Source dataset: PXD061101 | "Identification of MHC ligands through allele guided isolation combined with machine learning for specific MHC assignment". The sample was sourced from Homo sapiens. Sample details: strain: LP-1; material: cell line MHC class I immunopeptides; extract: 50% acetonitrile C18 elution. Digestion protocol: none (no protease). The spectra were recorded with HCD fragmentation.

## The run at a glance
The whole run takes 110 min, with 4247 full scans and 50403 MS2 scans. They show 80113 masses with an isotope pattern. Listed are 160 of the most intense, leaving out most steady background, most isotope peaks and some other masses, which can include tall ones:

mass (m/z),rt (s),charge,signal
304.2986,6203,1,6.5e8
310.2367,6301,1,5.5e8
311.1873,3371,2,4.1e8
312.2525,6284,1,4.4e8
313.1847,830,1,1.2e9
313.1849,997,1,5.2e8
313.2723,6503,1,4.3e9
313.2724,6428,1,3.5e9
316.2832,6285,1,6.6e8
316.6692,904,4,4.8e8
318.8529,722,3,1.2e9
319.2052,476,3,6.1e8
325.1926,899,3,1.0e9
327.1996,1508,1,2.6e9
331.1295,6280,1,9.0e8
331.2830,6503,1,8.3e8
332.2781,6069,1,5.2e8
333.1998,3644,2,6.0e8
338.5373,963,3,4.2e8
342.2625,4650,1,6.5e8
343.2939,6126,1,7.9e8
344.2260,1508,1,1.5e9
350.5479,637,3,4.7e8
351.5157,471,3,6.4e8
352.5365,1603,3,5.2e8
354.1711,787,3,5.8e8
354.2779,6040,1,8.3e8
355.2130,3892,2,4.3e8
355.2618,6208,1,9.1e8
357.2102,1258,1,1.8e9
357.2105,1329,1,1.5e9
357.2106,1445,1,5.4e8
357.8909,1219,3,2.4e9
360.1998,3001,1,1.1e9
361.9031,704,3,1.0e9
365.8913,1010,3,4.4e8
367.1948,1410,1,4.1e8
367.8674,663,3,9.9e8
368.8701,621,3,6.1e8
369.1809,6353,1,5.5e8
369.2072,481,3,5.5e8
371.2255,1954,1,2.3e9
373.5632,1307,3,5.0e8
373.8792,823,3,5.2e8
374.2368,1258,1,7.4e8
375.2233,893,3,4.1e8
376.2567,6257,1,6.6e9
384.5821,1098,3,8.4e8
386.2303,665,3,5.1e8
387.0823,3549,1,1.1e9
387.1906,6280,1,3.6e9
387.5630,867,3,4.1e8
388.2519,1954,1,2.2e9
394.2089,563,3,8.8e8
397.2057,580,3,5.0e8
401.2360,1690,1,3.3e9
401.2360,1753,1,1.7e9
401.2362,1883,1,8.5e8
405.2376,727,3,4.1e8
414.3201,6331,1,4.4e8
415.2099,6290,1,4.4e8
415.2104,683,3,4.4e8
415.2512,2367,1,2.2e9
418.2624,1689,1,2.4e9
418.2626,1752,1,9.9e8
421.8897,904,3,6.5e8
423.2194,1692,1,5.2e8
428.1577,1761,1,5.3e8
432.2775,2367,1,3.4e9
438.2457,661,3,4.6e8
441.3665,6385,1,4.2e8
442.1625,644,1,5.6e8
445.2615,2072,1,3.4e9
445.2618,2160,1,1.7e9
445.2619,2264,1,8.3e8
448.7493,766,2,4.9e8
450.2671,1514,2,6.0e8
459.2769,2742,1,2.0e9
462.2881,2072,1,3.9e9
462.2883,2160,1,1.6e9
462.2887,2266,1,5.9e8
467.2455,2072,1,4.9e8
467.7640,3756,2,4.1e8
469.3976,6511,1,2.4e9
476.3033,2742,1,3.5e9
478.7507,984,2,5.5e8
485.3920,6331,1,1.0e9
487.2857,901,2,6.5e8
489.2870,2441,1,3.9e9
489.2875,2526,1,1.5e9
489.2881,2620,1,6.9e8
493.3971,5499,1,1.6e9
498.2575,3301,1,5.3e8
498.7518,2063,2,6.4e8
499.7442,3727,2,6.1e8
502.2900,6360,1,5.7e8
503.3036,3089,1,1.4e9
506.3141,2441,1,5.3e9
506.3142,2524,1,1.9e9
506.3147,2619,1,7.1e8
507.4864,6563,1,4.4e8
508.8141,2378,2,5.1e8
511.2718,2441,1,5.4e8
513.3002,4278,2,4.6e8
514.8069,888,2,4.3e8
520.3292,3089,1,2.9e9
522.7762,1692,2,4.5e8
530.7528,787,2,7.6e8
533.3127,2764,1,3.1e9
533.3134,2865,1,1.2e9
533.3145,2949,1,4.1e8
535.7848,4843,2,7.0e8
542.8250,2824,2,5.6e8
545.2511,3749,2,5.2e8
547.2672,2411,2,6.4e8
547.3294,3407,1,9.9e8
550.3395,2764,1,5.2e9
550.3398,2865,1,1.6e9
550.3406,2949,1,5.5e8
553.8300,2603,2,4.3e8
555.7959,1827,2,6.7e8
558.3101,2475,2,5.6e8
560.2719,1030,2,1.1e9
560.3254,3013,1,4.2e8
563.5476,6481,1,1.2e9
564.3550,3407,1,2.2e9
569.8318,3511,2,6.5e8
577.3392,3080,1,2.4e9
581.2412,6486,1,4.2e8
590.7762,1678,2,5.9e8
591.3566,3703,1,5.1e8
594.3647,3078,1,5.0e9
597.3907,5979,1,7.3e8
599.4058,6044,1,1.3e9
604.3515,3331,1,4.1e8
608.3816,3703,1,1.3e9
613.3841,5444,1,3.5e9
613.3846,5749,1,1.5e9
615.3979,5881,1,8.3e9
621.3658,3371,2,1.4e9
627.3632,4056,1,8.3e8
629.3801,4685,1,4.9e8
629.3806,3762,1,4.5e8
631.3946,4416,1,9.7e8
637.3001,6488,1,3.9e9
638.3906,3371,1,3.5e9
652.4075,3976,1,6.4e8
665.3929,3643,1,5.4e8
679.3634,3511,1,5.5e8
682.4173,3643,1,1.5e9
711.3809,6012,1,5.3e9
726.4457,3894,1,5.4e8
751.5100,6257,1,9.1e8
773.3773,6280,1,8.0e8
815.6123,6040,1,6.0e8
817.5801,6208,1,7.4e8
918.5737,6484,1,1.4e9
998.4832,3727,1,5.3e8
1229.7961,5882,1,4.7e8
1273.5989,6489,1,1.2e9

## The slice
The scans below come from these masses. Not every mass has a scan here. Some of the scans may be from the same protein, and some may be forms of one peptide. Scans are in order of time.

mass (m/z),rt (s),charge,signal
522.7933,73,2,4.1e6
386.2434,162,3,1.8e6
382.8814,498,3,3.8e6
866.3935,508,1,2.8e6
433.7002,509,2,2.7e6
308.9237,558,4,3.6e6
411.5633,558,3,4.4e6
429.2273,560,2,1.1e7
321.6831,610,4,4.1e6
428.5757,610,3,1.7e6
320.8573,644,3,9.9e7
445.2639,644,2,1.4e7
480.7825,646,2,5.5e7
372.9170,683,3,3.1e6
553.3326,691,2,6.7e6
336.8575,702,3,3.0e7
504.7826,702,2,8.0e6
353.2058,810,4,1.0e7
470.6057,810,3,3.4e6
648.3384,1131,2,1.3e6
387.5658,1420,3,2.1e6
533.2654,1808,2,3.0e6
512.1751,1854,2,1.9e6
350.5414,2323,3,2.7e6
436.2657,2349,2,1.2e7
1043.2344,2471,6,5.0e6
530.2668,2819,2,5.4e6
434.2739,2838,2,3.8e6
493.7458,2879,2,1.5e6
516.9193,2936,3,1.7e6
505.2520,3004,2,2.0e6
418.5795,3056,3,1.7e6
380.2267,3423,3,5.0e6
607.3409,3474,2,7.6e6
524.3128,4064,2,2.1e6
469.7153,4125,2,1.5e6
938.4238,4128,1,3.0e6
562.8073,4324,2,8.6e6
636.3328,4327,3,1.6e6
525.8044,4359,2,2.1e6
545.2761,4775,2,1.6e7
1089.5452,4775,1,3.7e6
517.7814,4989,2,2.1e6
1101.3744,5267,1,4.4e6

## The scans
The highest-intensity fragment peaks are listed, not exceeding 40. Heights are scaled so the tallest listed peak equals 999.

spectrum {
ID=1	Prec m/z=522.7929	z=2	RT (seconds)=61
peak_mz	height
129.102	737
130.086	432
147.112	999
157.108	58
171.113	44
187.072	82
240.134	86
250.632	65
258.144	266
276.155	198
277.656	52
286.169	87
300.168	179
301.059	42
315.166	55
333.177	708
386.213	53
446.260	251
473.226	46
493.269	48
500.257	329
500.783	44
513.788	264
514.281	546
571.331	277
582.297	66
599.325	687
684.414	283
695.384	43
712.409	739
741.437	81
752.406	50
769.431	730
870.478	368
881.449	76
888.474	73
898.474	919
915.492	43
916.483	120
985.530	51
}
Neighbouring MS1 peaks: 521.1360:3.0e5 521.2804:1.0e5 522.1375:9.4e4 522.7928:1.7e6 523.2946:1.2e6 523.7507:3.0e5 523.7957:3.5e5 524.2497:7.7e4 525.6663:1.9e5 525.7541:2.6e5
Shortlist:
1) RTQNVLGEK | 99%
Source protein: Small ribosomal subunit protein uS3 (RPS3, P23396)
Peak assignments: 147.11: y1+, 898.47: b8+, 712.41: b6+, 129.10: y1-H2O+, 769.43: b7+, 333.18: y3+, 599.33: b5+, 514.28: parent-NH3++, 130.09: y1-NH3+, 870.48: a8+, 500.26: b4+, 684.41: a6+, 571.33: a5+, 258.14: y2-H2O+, 513.79: parent-H2O++, 446.26: y4+, 276.16: y2+, 300.17: b5++, 187.07: internal GE, 741.44: a7+, 881.45: b8-NH3+, 888.47: y8+, 582.30: b5-NH3+, 250.63: b4++, 315.17: y3-H2O+, 386.21: b3+, 752.41: b7-NH3+, 171.11: internal LG, 695.38: b6-NH3+

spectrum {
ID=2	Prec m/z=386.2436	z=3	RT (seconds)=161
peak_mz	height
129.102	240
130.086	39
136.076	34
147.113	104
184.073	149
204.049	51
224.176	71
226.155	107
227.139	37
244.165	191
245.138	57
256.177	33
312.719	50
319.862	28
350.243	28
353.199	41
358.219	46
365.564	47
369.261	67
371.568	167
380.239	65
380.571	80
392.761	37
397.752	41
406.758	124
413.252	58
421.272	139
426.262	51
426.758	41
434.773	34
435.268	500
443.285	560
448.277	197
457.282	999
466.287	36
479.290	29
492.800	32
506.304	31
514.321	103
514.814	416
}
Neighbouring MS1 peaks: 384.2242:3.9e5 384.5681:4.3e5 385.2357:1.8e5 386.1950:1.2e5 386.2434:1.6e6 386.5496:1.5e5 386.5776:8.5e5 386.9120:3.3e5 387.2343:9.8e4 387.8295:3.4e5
Shortlist:
1) RVLVRSTTPK | 99%
Source protein: Peroxisomal leader peptide-processing protease (TYSND1, Q2T9J0)
Peak assignments: 457.28: b8++, 129.10: y1-H2O+, 448.28: b8-H2O++, 244.17: y2+, 406.76: b7++, 226.16: b4-NH3++, 147.11: y1+, 380.57: parent-NH3+++, 369.26: b3+, 380.24: parent-H2O+++, 312.72: b5++, 397.75: b7-H2O++, 130.09: y1-NH3+, 227.14: y2-NH3+, 256.18: b2+

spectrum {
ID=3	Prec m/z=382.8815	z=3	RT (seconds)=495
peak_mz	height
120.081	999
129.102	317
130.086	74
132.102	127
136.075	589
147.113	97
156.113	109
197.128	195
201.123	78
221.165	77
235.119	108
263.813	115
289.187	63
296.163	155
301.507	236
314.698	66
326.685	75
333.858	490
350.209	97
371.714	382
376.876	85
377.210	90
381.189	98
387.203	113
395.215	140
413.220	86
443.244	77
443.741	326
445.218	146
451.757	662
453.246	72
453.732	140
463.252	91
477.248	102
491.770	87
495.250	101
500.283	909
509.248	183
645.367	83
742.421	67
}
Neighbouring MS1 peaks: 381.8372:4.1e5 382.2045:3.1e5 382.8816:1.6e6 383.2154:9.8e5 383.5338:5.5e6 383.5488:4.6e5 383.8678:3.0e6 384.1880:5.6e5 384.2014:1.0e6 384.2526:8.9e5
Shortlist:
1) QLYPNNKAAK | 99%
Source protein: Peptidyl-prolyl cis-trans isomerase FKBP4 (FKBP4, Q02790)
Peak assignments: 136.08: imm Y, 371.71: y7++, 129.10: y1-H2O+, 387.20: b3-H2O+, 147.11: y1+, 377.21: parent-H2O+++ isotope, 376.88: parent-H2O+++, 645.37: y6+, 201.12: y2-NH3+, 130.09: y1-NH3+, 453.25: y8++, 742.42: y7+, 289.19: y3+

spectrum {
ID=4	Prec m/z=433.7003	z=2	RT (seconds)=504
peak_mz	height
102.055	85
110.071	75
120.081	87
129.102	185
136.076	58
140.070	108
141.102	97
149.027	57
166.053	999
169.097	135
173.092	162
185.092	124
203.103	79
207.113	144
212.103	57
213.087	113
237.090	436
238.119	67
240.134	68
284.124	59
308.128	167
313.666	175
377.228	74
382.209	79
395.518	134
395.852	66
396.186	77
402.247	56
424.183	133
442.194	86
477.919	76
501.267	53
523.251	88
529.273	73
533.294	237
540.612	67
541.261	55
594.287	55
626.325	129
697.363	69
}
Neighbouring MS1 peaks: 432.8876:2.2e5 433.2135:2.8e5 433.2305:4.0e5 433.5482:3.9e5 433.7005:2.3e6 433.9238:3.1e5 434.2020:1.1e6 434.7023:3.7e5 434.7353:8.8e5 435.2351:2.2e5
Shortlist:
1) ETAGTVAAM[Oxidation] | 85%
Source protein: Pseudouridylate synthase TRUB1 (TRUB1, Q8WWH5)
Peak assignments: 166.05: y1+, 237.09: y2+, 308.13: y3+, 173.09: y2-CH4SO+, 213.09: b2-H2O+, 442.19: b5-H2O+, 102.06: a1+, 203.10: a2+, 284.12: b3-H2O+, 541.26: b6-H2O+, 501.27: y6-CH4SO+

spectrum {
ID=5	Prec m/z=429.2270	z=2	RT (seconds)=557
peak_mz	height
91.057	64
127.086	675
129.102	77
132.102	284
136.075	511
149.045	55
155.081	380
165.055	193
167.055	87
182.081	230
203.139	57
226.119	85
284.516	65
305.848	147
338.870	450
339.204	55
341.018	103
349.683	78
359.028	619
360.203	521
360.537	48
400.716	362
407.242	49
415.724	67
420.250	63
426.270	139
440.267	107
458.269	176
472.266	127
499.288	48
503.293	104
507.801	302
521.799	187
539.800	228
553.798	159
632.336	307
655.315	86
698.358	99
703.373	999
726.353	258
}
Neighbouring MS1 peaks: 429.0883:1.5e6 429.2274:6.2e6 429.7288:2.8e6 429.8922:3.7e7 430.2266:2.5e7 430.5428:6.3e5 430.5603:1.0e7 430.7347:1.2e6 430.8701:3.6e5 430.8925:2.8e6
Shortlist:
1) GPAERSGAL | 99%
Source protein: Amyloid-beta A4 precursor protein-binding family A member 3 (APBA3, O96018)
Peak assignments: 703.37: y7+, 127.09: a2+, 155.08: b2+, 400.72: y8++, 632.34: y6+, 132.10: y1+, 726.35: b8+, 503.29: y5+, 698.36: a8+, 655.32: b7+, 226.12: b3+, 203.14: y2+

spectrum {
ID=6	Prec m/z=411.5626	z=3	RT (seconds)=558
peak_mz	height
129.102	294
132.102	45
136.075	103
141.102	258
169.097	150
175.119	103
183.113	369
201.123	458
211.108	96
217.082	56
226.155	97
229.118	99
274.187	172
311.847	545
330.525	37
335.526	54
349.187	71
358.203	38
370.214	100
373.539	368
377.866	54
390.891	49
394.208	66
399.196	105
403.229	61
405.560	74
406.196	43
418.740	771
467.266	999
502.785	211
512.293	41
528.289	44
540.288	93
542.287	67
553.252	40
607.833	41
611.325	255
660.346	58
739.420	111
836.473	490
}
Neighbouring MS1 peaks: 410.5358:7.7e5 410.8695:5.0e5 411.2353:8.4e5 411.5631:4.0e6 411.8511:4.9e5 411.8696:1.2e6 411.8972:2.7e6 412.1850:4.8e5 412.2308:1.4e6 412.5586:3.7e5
Shortlist:
1) EVAPPKAHEVR | 99%
Source protein: Alcohol dehydrogenase 1A (ADH1A, P07327) (or a close relative)
Peak assignments: 467.27: y8++, 418.74: y7++, 311.85: y8+++, 836.47: y7+, 201.12: a2+, 141.10: internal AP-CO, 611.33: y5+, 502.79: y9++, 274.19: y2+, 169.10: internal AP, 739.42: y6+, 175.12: y1+, 370.21: y6++, 229.12: b2+, 226.16: internal PK, 211.11: b2-H2O+, 540.29: y4+, 405.56: parent-H2O+++, 403.23: y3+, 660.35: internal PPKAHE, 335.53: y9+++

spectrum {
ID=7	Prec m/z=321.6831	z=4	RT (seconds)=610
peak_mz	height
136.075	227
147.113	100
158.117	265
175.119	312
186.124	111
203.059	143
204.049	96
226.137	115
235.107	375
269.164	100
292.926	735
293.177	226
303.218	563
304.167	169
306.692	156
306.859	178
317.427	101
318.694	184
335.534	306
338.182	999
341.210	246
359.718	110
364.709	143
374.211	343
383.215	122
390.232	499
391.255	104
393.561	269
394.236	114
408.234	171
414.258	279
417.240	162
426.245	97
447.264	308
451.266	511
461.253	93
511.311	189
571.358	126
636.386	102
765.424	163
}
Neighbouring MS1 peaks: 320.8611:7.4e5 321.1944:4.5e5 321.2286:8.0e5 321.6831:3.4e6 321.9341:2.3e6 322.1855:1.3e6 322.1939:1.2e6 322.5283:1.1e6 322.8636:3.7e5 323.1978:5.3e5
Shortlist:
1) DFKKEGKIYR | 99%
Source protein: UBX domain-containing protein 4 (UBXN4, Q92575)
Peak assignments: 338.18: y2+, 292.93: y9++++, 451.27: y3+, 390.23: y9+++, 235.11: a2+, 374.21: y6-H2O++, 175.12: y1+, 447.26: y7++, 341.21: y8+++, 136.08: imm Y, 293.18: y9++++ isotope, 511.31: y8++, 318.69: y5++, 765.42: y6+, 383.22: y6++, 226.14: y3++, 186.12: internal GK, 636.39: y5+, 317.43: parent-NH3++++

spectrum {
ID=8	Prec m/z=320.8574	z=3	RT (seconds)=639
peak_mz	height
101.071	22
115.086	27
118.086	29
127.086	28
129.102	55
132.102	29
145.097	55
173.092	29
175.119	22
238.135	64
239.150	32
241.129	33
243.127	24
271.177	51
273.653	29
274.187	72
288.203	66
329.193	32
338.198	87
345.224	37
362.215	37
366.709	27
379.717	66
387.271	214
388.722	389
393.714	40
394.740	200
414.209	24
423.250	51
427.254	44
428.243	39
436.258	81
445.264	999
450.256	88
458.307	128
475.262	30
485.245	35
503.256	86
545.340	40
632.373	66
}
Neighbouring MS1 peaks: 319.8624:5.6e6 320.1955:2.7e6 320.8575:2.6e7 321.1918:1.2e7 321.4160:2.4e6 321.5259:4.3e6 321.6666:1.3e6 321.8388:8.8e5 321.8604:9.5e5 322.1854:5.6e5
Shortlist:
1) ATRSSAVRL | 99%
Source protein: Vimentin (VIM, P08670)
Peak assignments: 445.26: y8++, 387.27: y3+, 394.74: y7++, 458.31: y4+, 503.26: b5+, 436.26: y8-H2O++, 288.20: y2+, 632.37: y6+, 145.10: a2+, 271.18: y2-NH3+, 545.34: y5+, 485.25: b5-H2O+, 329.19: b3+, 475.26: a5+, 132.10: y1+, 173.09: b2+, 243.13: b5-H2O++

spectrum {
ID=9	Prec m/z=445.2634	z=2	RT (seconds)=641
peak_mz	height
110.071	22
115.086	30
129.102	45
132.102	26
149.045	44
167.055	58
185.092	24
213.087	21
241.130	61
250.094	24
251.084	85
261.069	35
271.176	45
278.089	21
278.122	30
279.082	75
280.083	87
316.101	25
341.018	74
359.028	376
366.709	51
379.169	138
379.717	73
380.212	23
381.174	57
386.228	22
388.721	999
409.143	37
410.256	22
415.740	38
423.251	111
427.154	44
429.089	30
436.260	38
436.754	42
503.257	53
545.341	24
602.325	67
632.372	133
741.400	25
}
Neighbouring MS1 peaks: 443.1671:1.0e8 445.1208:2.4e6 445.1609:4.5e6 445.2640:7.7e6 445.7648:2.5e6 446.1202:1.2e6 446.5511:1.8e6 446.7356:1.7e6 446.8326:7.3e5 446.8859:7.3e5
Against scan 8, this peptide measures about 71.04 Da lighter. Shared peaks include scan 8's y1+, y5+ and y6+.
Shortlist:
1) TRSSAVRL | 99%
Source protein: Vimentin (VIM, P08670)
Peak assignments: 632.37: y6+, 379.72: b7++, 602.33: b6+, 241.13: b2-NH3+, 503.26: b5+, 271.18: y2-NH3+, 436.75: parent-NH3++, 436.26: parent-H2O++, 132.10: y1+, 741.40: b7-NH3+, 545.34: y5+, 386.23: y7-NH3++

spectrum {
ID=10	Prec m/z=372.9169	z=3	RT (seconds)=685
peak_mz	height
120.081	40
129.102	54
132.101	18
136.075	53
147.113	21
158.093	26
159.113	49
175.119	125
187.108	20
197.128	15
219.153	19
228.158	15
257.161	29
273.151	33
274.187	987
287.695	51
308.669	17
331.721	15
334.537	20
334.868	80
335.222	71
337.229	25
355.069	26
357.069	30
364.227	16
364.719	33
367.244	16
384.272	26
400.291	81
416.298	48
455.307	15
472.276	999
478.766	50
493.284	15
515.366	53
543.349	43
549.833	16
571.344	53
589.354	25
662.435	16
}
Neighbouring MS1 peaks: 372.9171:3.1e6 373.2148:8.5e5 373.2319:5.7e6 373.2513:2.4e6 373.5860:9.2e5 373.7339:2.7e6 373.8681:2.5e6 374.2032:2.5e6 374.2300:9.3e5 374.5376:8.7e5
Shortlist:
1) RVKAFVKRL | 90%
Source protein: CCAAT/enhancer-binding protein zeta (CEBPZ, Q03701)
Peak assignments: 515.37: y4+, 416.30: y3+, 120.08: b2-NH3++, 384.27: b3+, 219.15: b4-H2O++, 132.10: y1+, 662.44: y5+, 331.72: y5++, 455.31: b4+, 228.16: b4++

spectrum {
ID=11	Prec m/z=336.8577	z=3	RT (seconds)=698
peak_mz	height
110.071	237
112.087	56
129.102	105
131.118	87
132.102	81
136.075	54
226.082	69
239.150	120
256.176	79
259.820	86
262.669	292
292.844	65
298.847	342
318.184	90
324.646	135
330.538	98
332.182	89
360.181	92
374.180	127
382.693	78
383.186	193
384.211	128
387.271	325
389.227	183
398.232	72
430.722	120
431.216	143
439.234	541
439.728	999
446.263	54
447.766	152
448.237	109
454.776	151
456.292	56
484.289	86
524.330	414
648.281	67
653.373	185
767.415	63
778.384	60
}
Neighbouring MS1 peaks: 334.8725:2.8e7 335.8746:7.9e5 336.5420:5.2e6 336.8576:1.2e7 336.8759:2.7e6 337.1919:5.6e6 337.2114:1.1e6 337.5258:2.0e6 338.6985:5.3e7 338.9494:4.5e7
Shortlist:
1) LQNEHRVL | 99%
Source protein: Protein DGCR6L (DGCR6L, Q9BY27) (or a close relative)
Peak assignments: 439.73: y7-NH3++, 439.23: b7++, 524.33: y4+, 387.27: y3+, 262.67: y4++, 110.07: imm H, 653.37: y5+, 384.21: y6++, 430.72: b7-NH3++, 448.24: y7++, 318.18: y5-H2O++, 132.10: y1+, 256.18: internal RV, 767.42: y6+, 112.09: imm R-NH3

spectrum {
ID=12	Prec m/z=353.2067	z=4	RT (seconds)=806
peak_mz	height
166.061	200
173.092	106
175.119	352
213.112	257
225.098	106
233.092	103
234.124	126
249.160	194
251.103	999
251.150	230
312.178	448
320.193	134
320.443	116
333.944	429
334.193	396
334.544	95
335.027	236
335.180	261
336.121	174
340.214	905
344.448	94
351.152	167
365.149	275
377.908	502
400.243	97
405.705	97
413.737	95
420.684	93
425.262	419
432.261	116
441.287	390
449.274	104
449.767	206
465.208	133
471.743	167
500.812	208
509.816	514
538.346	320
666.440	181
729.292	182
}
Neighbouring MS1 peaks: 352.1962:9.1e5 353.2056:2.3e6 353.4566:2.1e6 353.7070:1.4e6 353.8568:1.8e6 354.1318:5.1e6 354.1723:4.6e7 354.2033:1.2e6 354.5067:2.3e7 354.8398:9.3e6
Shortlist:
1) DYIHSKKLIHR | 99%
Source protein: Interferon-induced, double-stranded RNA-activated protein kinase (EIF2AK2, P19525)
Peak assignments: 251.10: a2+, 340.21: y8+++, 509.82: y8++, 377.91: y9+++, 312.18: y2+, 425.26: y3+, 441.29: y7++, 175.12: y1+, 538.35: y4+, 251.15: internal IH, 500.81: y8-H2O++, 666.44: y5+, 432.26: y10+++, 225.10: internal HS

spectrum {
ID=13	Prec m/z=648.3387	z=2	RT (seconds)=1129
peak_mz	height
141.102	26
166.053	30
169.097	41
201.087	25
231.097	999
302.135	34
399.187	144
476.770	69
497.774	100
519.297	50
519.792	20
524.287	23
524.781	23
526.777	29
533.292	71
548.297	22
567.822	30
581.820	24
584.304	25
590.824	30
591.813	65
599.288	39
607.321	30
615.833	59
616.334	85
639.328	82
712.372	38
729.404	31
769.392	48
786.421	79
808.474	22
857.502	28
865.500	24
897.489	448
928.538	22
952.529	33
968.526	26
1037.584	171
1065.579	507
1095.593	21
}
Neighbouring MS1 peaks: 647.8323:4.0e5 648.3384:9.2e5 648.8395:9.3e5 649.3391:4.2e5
Shortlist:
1) [Acetyl]-ASGNARIGKPAPD | 99%
Source protein: Peroxiredoxin-2 (PRDX2, P32119)
Peak assignments: 231.10: y2+, 1065.58: b11+, 897.49: b9+, 1037.58: a11+, 399.19: y4+, 497.77: b10++, 639.33: parent-H2O++, 533.29: b11++, 591.81: y12++, 769.39: b8+, 169.10: internal PA, 599.29: b6+, 712.37: b7+, 302.14: y3+, 141.10: internal PA-CO, 201.09: b2+, 584.30: y6+, 581.82: b12++, 524.29: b11-H2O++, 524.78: b11-NH3++, 548.30: y11++, 1095.59: y11+, 519.79: y10++

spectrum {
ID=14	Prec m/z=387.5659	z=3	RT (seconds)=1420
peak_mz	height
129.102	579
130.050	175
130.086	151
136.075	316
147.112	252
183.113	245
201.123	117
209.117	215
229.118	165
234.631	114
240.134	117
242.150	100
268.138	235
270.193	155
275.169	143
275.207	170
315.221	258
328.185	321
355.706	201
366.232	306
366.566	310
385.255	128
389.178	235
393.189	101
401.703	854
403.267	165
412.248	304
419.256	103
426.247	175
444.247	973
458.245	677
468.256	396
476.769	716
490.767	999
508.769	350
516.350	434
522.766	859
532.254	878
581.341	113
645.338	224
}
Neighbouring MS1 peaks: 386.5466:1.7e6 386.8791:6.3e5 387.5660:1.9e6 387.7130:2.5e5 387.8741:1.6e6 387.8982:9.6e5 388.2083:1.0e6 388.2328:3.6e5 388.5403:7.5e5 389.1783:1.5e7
Shortlist:
1) RLM[Oxidation]DLLQKK | 99%
Source protein: Probable ATP-dependent RNA helicase DDX41 (DDX41, Q9UJV9)
Peak assignments: 532.25: b4+, 129.10: y1-H2O+, 516.35: y4+, 468.26: b4-CH4SO+, 366.57: parent-CH4SO+++ isotope, 366.23: parent-CH4SO+++, 315.22: y5++, 147.11: y1+, 645.34: b5+, 209.12: b3++, 275.21: y2+, 403.27: y3+, 270.19: b2+, 130.09: y1-NH3+, 385.26: y3-H2O+, 581.34: b5-CH4SO+

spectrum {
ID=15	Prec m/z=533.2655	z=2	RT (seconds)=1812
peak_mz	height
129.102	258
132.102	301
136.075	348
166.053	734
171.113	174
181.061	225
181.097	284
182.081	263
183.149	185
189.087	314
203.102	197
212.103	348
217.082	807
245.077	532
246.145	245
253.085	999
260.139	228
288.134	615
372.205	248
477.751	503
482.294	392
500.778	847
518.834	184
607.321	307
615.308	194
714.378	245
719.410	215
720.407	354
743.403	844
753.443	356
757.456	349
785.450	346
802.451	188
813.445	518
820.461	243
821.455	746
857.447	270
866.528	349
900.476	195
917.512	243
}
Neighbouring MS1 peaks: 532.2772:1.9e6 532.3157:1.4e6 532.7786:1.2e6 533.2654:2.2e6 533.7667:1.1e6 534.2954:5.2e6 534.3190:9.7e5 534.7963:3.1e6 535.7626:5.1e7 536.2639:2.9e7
Shortlist:
1) DETIRVVSM[Oxidation] | 99%
Source protein: LIM domain-containing protein 1 (LIMD1, Q9UGP4)
Peak assignments: 253.09: y2+, 217.08: a2+, 821.46: y7+, 166.05: y1+, 245.08: b2+, 813.45: b7+, 720.41: y6+, 757.46: y7-CH4SO+, 785.45: a7+, 189.09: y2-CH4SO+, 607.32: y5+, 714.38: b6+, 900.48: b8+, 615.31: b5+

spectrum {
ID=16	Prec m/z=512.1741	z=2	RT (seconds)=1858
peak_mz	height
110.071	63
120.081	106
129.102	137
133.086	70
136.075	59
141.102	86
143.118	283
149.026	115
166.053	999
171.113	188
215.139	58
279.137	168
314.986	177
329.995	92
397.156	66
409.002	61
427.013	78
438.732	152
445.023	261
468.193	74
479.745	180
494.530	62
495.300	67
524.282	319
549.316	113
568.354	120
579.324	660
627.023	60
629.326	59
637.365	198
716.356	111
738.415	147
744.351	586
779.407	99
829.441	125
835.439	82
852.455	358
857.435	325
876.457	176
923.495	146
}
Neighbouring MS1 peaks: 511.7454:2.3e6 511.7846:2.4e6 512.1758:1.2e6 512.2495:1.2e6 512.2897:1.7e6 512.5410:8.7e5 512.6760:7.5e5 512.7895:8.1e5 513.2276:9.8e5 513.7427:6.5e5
Shortlist: no reliable match

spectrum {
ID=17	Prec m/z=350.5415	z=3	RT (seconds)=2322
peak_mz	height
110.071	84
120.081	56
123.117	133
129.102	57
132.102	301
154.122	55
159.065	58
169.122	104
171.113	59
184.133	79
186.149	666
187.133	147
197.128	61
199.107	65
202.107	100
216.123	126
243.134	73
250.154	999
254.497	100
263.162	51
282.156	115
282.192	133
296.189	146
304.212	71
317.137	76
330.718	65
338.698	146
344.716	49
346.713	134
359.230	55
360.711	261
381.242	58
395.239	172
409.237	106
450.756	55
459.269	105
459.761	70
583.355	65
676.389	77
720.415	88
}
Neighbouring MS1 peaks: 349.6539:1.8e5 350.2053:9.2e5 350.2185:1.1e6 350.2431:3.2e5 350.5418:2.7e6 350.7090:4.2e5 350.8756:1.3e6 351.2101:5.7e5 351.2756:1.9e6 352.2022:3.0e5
Shortlist:
1) TPHARIIEL | 99%
Source protein: Amyloid-beta A4 precursor protein-binding family A member 3 (APBA3, O96018)
Peak assignments: 132.10: y1+, 395.24: b7++, 338.70: b6++, 282.16: b5++, 110.07: imm H, 676.39: b6+, 243.13: y2-H2O+, 459.76: b8++, 199.11: b2+, 171.11: a2+, 450.76: b8-H2O++

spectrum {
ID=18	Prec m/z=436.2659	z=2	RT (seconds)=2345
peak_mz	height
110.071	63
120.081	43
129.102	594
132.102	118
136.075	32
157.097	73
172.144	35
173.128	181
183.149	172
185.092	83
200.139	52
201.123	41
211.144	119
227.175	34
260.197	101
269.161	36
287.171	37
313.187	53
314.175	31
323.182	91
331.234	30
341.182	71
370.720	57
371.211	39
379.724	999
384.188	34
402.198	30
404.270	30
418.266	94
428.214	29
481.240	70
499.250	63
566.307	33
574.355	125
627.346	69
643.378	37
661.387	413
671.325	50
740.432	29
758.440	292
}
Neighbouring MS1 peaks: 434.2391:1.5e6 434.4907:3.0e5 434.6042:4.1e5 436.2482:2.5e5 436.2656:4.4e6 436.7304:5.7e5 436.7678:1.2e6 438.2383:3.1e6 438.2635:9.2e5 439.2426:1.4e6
Shortlist:
1) LPSGVSAKL | 98%
Source protein: RRP12-like protein (RRP12, Q5JTH9)
Peak assignments: 379.72: y8++, 129.10: internal GV-CO, 661.39: y7+, 758.44: y8+, 183.15: a2+, 574.36: y6+, 211.14: b2+, 132.10: y1+, 260.20: y2+, 418.27: y4+, 185.09: internal PS, 157.10: internal GV, 341.18: internal PSGV, 499.25: internal PSGVSA, 370.72: b8++, 200.14: internal AK, 201.12: y4-NH3++, 371.21: y8-NH3++, 287.17: internal SAK, 643.38: y7-H2O+, 269.16: internal SAK-H2O, 172.14: internal AK-CO, 331.23: y3+, 428.21: internal PSGVS, 740.43: b8+

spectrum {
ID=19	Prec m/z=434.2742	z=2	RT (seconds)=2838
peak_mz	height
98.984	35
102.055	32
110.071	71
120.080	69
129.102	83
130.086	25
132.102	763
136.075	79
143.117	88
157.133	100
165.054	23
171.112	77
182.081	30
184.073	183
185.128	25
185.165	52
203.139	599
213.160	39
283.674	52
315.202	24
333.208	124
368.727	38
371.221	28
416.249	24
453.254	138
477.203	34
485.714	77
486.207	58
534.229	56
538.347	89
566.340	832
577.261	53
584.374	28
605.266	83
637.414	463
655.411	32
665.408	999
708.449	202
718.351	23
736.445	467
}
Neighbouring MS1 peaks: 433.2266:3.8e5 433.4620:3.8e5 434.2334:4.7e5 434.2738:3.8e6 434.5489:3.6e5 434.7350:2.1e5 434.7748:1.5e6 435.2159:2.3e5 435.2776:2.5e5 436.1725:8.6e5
Shortlist:
1) RPAGALVAL | 80%
Source protein: Peroxisomal leader peptide-processing protease (TYSND1, Q2T9J0), if the peptide is right
Peak assignments: 665.41: b7+, 566.34: b6+, 132.10: y1+, 203.14: y2+, 736.45: b8+, 637.41: a7+, 708.45: a8+, 453.25: b5+, 333.21: b7++, 538.35: a6+, 143.12: internal VA-CO, 171.11: internal VA, 283.67: b6++, 185.17: internal LV-CO, 213.16: internal LV, 368.73: b8++, 185.13: y2-H2O+

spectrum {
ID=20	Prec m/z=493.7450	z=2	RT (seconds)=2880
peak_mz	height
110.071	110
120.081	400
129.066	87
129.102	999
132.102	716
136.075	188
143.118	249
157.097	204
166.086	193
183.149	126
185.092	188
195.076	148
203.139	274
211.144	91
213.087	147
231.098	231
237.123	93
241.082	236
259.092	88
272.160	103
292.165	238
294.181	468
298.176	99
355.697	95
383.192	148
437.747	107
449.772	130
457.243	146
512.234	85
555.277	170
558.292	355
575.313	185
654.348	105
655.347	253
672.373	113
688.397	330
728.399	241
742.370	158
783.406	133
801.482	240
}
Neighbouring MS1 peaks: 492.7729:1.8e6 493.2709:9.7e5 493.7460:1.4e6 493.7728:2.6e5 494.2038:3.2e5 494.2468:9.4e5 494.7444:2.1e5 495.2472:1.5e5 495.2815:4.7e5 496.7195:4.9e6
Shortlist:
1) EEGLTYKF | 99%
Source protein: RRP12-like protein (RRP12, Q5JTH9)
Peak assignments: 294.18: y2+, 120.08: imm F, 558.29: y4+, 728.40: y6+, 241.08: b2-H2O+, 231.10: a2+, 166.09: y1+, 136.08: imm Y, 457.24: y3+, 654.35: y5-NH3+, 272.16: internal GLT, 355.70: y6-H2O++, 259.09: b2+, 512.23: b5-H2O+

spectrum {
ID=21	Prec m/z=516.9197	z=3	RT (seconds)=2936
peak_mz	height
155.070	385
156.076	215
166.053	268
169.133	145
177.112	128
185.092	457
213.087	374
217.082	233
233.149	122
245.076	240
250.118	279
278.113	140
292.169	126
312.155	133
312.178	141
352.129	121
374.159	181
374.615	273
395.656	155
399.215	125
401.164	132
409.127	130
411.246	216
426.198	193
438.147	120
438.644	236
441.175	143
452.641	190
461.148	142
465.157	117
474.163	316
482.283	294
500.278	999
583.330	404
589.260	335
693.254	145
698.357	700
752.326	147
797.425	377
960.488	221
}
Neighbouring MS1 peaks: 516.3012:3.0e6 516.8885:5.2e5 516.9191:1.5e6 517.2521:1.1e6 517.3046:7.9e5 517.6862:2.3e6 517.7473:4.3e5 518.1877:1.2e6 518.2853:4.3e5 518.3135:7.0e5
Shortlist:
1) DPVNYYVDTAVRH | 99%
Source protein: Small ribosomal subunit protein uS3 (RPS3, P23396)
Peak assignments: 698.36: y6+, 185.09: a2+, 583.33: y5+, 797.43: y7+, 213.09: b2+, 589.26: b5+, 482.28: y4+, 250.12: internal NY-CO, 217.08: internal DT, 960.49: y8+, 411.25: y3+, 156.08: y1+, 426.20: b4+, 752.33: b6+, 441.18: internal NYY, 312.18: y2+, 278.11: internal NY, 312.16: b3+, 292.17: y5++, 399.22: y7++

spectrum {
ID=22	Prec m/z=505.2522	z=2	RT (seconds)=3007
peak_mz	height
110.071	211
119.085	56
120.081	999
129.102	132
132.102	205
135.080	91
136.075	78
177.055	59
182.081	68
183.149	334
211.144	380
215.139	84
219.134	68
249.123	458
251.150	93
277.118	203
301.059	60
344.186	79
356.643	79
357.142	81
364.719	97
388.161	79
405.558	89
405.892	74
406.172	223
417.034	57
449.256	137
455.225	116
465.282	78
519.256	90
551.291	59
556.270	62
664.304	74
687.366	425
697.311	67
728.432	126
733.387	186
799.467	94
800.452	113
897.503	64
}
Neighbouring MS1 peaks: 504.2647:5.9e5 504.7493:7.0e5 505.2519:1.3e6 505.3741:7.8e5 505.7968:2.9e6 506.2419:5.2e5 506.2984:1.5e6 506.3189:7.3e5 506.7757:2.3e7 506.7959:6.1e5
Shortlist:
1) FETIIHSY | 98%
Source protein: RAS protein activator like-3 (RASAL3, Q86YV0)
Peak assignments: 120.08: imm F, 249.12: a2+, 406.17: y3+, 110.07: imm H, 277.12: b2+, 733.39: y6+, 251.15: internal IH, 519.26: y4+, 215.14: internal TI, 388.16: y3-H2O+, 136.08: imm Y, 465.28: internal TIIH, 182.08: y1+

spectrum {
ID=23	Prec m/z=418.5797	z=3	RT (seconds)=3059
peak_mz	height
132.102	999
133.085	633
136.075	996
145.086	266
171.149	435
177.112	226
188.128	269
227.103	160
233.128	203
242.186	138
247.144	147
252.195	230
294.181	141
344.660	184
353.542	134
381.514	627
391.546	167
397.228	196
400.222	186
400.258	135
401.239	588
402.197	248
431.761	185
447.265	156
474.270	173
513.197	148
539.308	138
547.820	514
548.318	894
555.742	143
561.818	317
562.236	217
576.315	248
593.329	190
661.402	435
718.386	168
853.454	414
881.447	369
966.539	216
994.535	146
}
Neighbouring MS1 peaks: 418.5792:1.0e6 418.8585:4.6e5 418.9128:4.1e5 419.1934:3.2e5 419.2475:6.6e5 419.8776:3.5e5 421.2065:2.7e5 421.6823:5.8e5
Shortlist:
1) KLYSTIRPYL | 99%
Source protein: RRP12-like protein (RRP12, Q5JTH9)
Peak assignments: 132.10: y1+, 136.08: imm Y, 548.32: y4+, 661.40: y5+, 561.82: b9++, 593.33: b5+, 431.76: b7++, 474.27: b4-H2O+, 994.54: y8-H2O+, 242.19: b2+

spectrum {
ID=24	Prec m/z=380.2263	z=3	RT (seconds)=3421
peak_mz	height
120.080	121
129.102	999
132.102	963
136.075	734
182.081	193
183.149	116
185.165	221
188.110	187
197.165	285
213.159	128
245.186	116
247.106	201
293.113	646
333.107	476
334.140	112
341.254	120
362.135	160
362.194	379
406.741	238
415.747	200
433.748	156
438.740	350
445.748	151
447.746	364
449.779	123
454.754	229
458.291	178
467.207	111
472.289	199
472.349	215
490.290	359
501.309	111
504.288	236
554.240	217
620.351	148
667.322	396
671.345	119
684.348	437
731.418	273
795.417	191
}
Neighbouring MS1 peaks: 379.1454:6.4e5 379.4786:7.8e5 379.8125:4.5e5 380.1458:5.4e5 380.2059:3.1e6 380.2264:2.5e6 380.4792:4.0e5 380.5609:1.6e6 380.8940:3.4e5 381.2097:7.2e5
Shortlist:
1) M[Oxidation]RYSLKVLL | 99%
Source protein: Carnitine O-palmitoyltransferase 1, liver isoform (CPT1A, P50416)
Peak assignments: 132.10: y1+, 136.08: imm Y, 667.32: b5+, 447.75: b7++, 438.74: b7-H2O++, 731.42: b6-CH4SO+, 504.29: b8++, 554.24: b4+, 472.35: y4+, 795.42: b6+, 341.25: internal LKV, 245.19: y2+, 467.21: b3+

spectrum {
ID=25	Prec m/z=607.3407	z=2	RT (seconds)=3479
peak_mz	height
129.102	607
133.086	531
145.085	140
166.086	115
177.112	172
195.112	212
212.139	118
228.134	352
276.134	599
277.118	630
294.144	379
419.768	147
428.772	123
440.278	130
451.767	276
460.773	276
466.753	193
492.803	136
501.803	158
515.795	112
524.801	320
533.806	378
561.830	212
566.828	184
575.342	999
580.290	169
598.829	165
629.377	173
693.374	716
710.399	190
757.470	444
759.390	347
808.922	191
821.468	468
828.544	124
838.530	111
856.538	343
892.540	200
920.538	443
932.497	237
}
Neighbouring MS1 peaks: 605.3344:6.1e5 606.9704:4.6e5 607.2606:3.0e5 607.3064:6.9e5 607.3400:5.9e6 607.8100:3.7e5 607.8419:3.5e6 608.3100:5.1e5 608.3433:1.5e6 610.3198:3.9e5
Shortlist:
1) M[Oxidation]RYLLKVQF | 99%
Source protein: Poly [ADP-ribose] polymerase 2 (PARP2, Q9UGN5)
Peak assignments: 575.34: parent-CH4SO++, 693.37: b5+, 277.12: y2-NH3+, 276.13: y2-H2O+, 821.47: b6+, 757.47: b6-CH4SO+, 920.54: b7+, 294.14: y2+, 856.54: b7-CH4SO+, 524.80: b8++, 451.77: b7-H2O++, 460.77: b7++, 892.54: a7+, 629.38: b5-CH4SO+, 580.29: b4+, 598.83: parent-NH3++, 166.09: y1+, 515.80: b8-H2O++

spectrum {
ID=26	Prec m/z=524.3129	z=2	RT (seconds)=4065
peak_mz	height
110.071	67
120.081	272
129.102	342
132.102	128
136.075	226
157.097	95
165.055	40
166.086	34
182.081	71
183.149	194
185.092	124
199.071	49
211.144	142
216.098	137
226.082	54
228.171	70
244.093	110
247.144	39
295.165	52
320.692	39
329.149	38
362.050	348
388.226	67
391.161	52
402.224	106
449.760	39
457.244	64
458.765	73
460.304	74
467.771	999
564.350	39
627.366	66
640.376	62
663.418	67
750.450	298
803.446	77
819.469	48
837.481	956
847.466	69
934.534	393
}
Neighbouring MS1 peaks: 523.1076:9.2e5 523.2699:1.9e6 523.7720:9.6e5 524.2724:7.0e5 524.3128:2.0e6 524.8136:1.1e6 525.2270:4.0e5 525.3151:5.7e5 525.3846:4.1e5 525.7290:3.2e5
Shortlist:
1) LPSSVRIYL | 99%
Source protein: Alpha-mannosidase 2x (MAN2A2, P49641)
Peak assignments: 467.77: y8++, 837.48: y7+, 934.53: y8+, 750.45: y6+, 136.08: imm Y, 183.15: a2+, 211.14: b2+, 132.10: y1+, 185.09: internal PS, 157.10: internal PS-CO, 458.77: b8++, 663.42: y5+, 640.38: b6+, 295.17: y2+, 819.47: y7-H2O+, 449.76: b8-H2O++, 564.35: y4+, 320.69: b6++

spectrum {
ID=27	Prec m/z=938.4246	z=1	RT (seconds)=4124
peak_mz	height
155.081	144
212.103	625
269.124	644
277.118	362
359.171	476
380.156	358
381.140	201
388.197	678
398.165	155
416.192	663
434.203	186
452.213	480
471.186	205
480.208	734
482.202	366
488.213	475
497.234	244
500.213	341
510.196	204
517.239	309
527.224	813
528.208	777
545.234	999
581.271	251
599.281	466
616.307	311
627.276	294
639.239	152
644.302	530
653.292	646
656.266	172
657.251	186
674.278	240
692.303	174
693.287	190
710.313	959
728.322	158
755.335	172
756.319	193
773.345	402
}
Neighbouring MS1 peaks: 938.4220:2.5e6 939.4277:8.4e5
Shortlist:
1) VEGPNFEF | 99%
Source protein: NADH dehydrogenase [ubiquinone] iron-sulfur protein 8, mitochondrial (NDUFS8, O00217)
Peak assignments: 710.31: y6+, 480.21: b5-NH3+, 416.19: internal GPNF, 653.29: y5+, 269.12: internal GPN, 644.30: b6+, 359.17: internal PNF, 488.21: internal PNFE, 773.35: b7+, 277.12: y2-H2O+, 616.31: a6+, 627.28: b6-NH3+, 497.23: b5+, 756.32: b7-NH3+, 693.29: y6-NH3+, 692.30: y6-H2O+, 755.34: b7-H2O+, 398.17: internal EGPN

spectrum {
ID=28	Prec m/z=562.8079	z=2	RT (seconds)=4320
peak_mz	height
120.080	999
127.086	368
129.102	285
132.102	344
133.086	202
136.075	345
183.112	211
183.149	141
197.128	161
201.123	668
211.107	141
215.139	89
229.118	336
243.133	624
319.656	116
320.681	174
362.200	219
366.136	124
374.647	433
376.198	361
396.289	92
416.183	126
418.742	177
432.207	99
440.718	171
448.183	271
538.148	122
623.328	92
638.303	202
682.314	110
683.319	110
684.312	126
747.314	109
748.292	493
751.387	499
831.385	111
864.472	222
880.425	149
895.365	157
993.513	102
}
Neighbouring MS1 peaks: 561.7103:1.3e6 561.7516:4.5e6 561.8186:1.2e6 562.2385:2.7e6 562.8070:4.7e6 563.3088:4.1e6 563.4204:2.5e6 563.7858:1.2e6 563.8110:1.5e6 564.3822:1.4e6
Shortlist:
1) LPQHFQLEL | 85%
Source protein: EEF1A lysine methyltransferase 3 (EEF1AKMT3, Q96AZ1)
Peak assignments: 120.08: imm F, 243.13: y2-H2O+, 751.39: b6+, 376.20: b6++, 132.10: y1+, 864.47: b7+, 638.30: internal PQHFQ, 183.15: a2+, 993.51: b8+, 623.33: b5+

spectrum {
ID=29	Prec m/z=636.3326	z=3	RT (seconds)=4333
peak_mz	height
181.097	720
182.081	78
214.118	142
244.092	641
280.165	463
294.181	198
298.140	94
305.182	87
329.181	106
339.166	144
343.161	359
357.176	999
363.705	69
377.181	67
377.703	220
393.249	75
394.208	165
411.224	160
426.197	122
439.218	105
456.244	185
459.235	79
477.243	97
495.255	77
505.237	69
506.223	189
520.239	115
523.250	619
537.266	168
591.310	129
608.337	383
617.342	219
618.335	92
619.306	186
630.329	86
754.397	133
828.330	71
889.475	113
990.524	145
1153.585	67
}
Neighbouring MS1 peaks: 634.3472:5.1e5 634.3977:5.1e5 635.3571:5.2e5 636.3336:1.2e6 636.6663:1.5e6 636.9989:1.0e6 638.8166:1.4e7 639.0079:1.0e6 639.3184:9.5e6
Shortlist:
1) DRVFVHYTGWLLDGTK | 90%
Source protein: Peptidyl-prolyl cis-trans isomerase FKBP4 (FKBP4, Q02790)
Peak assignments: 377.70: b6++, 617.34: b5+, 990.52: y9+, 754.40: b6+, 889.48: y8+, 305.18: y3+, 630.33: parent-H2O+++, 459.24: b7++, 1153.59: y10+

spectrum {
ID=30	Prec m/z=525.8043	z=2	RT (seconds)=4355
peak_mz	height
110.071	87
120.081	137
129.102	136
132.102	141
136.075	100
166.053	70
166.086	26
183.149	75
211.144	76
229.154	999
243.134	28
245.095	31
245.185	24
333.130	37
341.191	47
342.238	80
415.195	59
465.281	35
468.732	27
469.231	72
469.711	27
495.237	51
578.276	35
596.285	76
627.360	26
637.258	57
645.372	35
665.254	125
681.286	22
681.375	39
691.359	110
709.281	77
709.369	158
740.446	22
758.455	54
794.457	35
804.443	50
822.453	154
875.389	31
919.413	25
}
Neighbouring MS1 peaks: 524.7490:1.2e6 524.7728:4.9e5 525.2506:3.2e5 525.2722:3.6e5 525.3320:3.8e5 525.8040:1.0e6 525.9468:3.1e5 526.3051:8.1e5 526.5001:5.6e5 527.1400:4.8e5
Shortlist:
1) M[Oxidation]PLHTIIPL | 99%
Source protein: WD repeat-containing protein 43 (WDR43, Q15061)
Peak assignments: 229.15: y2+, 709.37: b6+, 822.45: b7+, 132.10: y1+, 691.36: b6-H2O+, 110.07: imm H, 342.24: y3+, 596.29: b5+, 211.14: y2-H2O+, 758.46: b7-CH4SO+, 495.24: b4+, 804.44: b7-H2O+, 681.38: a6+, 645.37: b6-CH4SO+, 465.28: internal LHTI, 578.28: b5-H2O+, 794.46: a7+, 245.10: b2+

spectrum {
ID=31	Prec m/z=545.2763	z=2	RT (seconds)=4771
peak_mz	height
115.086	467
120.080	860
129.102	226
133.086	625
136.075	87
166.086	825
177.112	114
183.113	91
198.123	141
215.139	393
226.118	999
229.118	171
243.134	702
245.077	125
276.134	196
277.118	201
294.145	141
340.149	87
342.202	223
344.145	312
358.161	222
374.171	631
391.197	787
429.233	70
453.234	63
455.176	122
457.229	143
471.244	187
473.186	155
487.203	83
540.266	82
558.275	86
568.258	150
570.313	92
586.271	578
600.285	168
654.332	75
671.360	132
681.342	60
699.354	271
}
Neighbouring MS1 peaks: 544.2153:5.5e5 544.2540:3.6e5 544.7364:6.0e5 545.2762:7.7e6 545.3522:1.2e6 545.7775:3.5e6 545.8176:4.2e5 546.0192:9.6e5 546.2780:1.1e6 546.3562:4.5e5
Shortlist:
1) IEVEDLPQF | 99%
Source protein: CDKN2AIP N-terminal-like protein (CDKN2AIPNL, Q96HQ2)
Peak assignments: 226.12: internal PQ, 120.08: imm F, 166.09: y1+, 391.20: y3+, 243.13: b2+, 374.17: y3-NH3+, 586.27: b5+, 215.14: a2+, 344.15: internal VED, 699.35: b6+, 342.20: b3+, 358.16: internal EVE, 277.12: y2-NH3+, 276.13: y2-H2O+, 471.24: b4+, 229.12: internal EV, 473.19: internal EVED, 568.26: b5-H2O+, 457.23: internal VEDL, 294.15: y2+, 198.12: internal PQ-CO, 671.36: a6+, 245.08: internal ED, 340.15: internal EVE-H2O, 558.28: a5+, 453.23: b4-H2O+, 681.34: b6-H2O+

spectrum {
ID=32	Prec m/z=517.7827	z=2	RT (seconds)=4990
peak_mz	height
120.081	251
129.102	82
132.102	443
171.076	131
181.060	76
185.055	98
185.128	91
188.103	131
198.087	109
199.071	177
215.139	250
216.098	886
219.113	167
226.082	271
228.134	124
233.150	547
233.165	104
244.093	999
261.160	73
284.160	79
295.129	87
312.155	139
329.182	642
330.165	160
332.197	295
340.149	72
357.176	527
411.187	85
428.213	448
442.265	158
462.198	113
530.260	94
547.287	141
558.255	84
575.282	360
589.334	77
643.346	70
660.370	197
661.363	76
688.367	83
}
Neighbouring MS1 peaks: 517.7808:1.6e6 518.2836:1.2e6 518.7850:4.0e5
Shortlist:
1) NEIAFINTL | 90%
Source protein: S phase cyclin A-associated protein in the endoplasmic reticulum (SCAPER, Q9BY12)
Peak assignments: 244.09: b2+, 216.10: a2+, 329.18: a3+, 233.15: y2+, 357.18: b3+, 428.21: b4+, 132.10: y1+, 575.28: b5+, 332.20: internal IAF, 226.08: b2-H2O+, 120.08: imm F, 215.14: y2-H2O+, 660.37: y6-H2O+, 219.11: internal AF, 330.17: y3-NH3+, 442.27: y4-H2O+, 547.29: a5+, 228.13: internal IN, 233.17: internal FI-CO, 185.13: internal IA, 411.19: b4-NH3+, 558.26: b5-NH3+, 688.37: b6+, 589.33: y5-H2O+, 261.16: internal FI, 340.15: b3-NH3+

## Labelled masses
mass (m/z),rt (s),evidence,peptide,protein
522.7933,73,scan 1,RTQNVLGEK,RPS3
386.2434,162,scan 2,RVLVRSTTPK,TYSND1
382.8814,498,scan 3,QLYPNNKAAK,FKBP4
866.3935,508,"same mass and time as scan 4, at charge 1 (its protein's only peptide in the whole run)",ETAGTVAAM[Oxidation],TRUB1 (rests on one peptide)
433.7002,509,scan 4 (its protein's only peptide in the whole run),ETAGTVAAM[Oxidation],TRUB1 (rests on one peptide)
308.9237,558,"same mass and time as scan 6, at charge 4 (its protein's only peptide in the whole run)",EVAPPKAHEVR,ADH1A (or a close relative) (rests on one peptide)
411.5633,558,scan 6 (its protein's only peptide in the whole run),EVAPPKAHEVR,ADH1A (or a close relative) (rests on one peptide)
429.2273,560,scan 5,GPAERSGAL,APBA3
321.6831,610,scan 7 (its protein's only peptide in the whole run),DFKKEGKIYR,UBXN4 (rests on one peptide)
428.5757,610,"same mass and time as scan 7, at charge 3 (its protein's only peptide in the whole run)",DFKKEGKIYR,UBXN4 (rests on one peptide)
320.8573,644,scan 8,ATRSSAVRL,VIM
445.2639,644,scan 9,TRSSAVRL,VIM
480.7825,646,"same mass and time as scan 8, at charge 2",ATRSSAVRL,VIM
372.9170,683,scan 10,RVKAFVKRL,CEBPZ
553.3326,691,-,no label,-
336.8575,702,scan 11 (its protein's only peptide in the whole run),LQNEHRVL,DGCR6L (or a close relative) (rests on one peptide)
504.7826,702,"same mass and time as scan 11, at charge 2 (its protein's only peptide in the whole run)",LQNEHRVL,DGCR6L (or a close relative) (rests on one peptide)
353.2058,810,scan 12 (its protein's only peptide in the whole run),DYIHSKKLIHR,EIF2AK2 (rests on one peptide)
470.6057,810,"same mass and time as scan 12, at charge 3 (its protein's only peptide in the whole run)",DYIHSKKLIHR,EIF2AK2 (rests on one peptide)
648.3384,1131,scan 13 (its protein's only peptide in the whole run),[Acetyl]-ASGNARIGKPAPD,PRDX2 (rests on one peptide)
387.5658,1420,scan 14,RLM[Oxidation]DLLQKK,DDX41
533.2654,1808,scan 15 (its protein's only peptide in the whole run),DETIRVVSM[Oxidation],LIMD1 (rests on one peptide)
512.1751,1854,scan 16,no label,-
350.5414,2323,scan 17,TPHARIIEL,APBA3
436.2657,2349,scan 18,LPSGVSAKL,RRP12
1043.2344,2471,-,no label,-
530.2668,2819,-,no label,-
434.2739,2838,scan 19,RPAGALVAL (uncertain),"TYSND1, if the peptide is right"
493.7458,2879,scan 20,EEGLTYKF,RRP12
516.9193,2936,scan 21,DPVNYYVDTAVRH,RPS3
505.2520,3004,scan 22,FETIIHSY,RASAL3
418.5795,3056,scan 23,KLYSTIRPYL,RRP12
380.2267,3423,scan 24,M[Oxidation]RYSLKVLL,CPT1A
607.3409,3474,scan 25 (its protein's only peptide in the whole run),M[Oxidation]RYLLKVQF,PARP2 (rests on one peptide)
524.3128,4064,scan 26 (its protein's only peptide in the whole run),LPSSVRIYL,MAN2A2 (rests on one peptide)
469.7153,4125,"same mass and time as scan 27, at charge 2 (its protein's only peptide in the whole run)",VEGPNFEF,NDUFS8 (rests on one peptide)
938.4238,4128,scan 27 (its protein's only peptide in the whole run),VEGPNFEF,NDUFS8 (rests on one peptide)
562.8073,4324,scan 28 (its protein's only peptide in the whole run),LPQHFQLEL,EEF1AKMT3 (rests on one peptide)
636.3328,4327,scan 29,DRVFVHYTGWLLDGTK,FKBP4
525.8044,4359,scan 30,M[Oxidation]PLHTIIPL,WDR43
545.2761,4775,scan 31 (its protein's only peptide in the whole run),IEVEDLPQF,CDKN2AIPNL (rests on one peptide)
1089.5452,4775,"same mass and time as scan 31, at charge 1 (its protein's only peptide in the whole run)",IEVEDLPQF,CDKN2AIPNL (rests on one peptide)
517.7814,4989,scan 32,NEIAFINTL,SCAPER
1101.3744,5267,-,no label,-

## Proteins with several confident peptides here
- Scans 1 and 21: 2 peptides of Small ribosomal subunit protein uS3 (RPS3, P23396). These scans cover residues 54-62 and 162-174 of its 243 residues.
- Scans 3 and 29: 2 peptides of Peptidyl-prolyl cis-trans isomerase FKBP4 (FKBP4, Q02790). These scans cover residues 51-66 and 381-390 of its 459 residues.
- Scans 5 and 17: 2 peptides of Amyloid-beta A4 precursor protein-binding family A member 3 (APBA3, O96018). These scans cover residues 430-438 and 537-545 of its 575 residues.
- Scans 8 and 9: 2 peptides of Vimentin (VIM, P08670). These scans cover residues 62-70 of its 466 residues.
- Scans 18, 20 and 23: 3 peptides of RRP12-like protein (RRP12, Q5JTH9). These scans cover residues 7-15, 476-483 and 771-780 of its 1297 residues.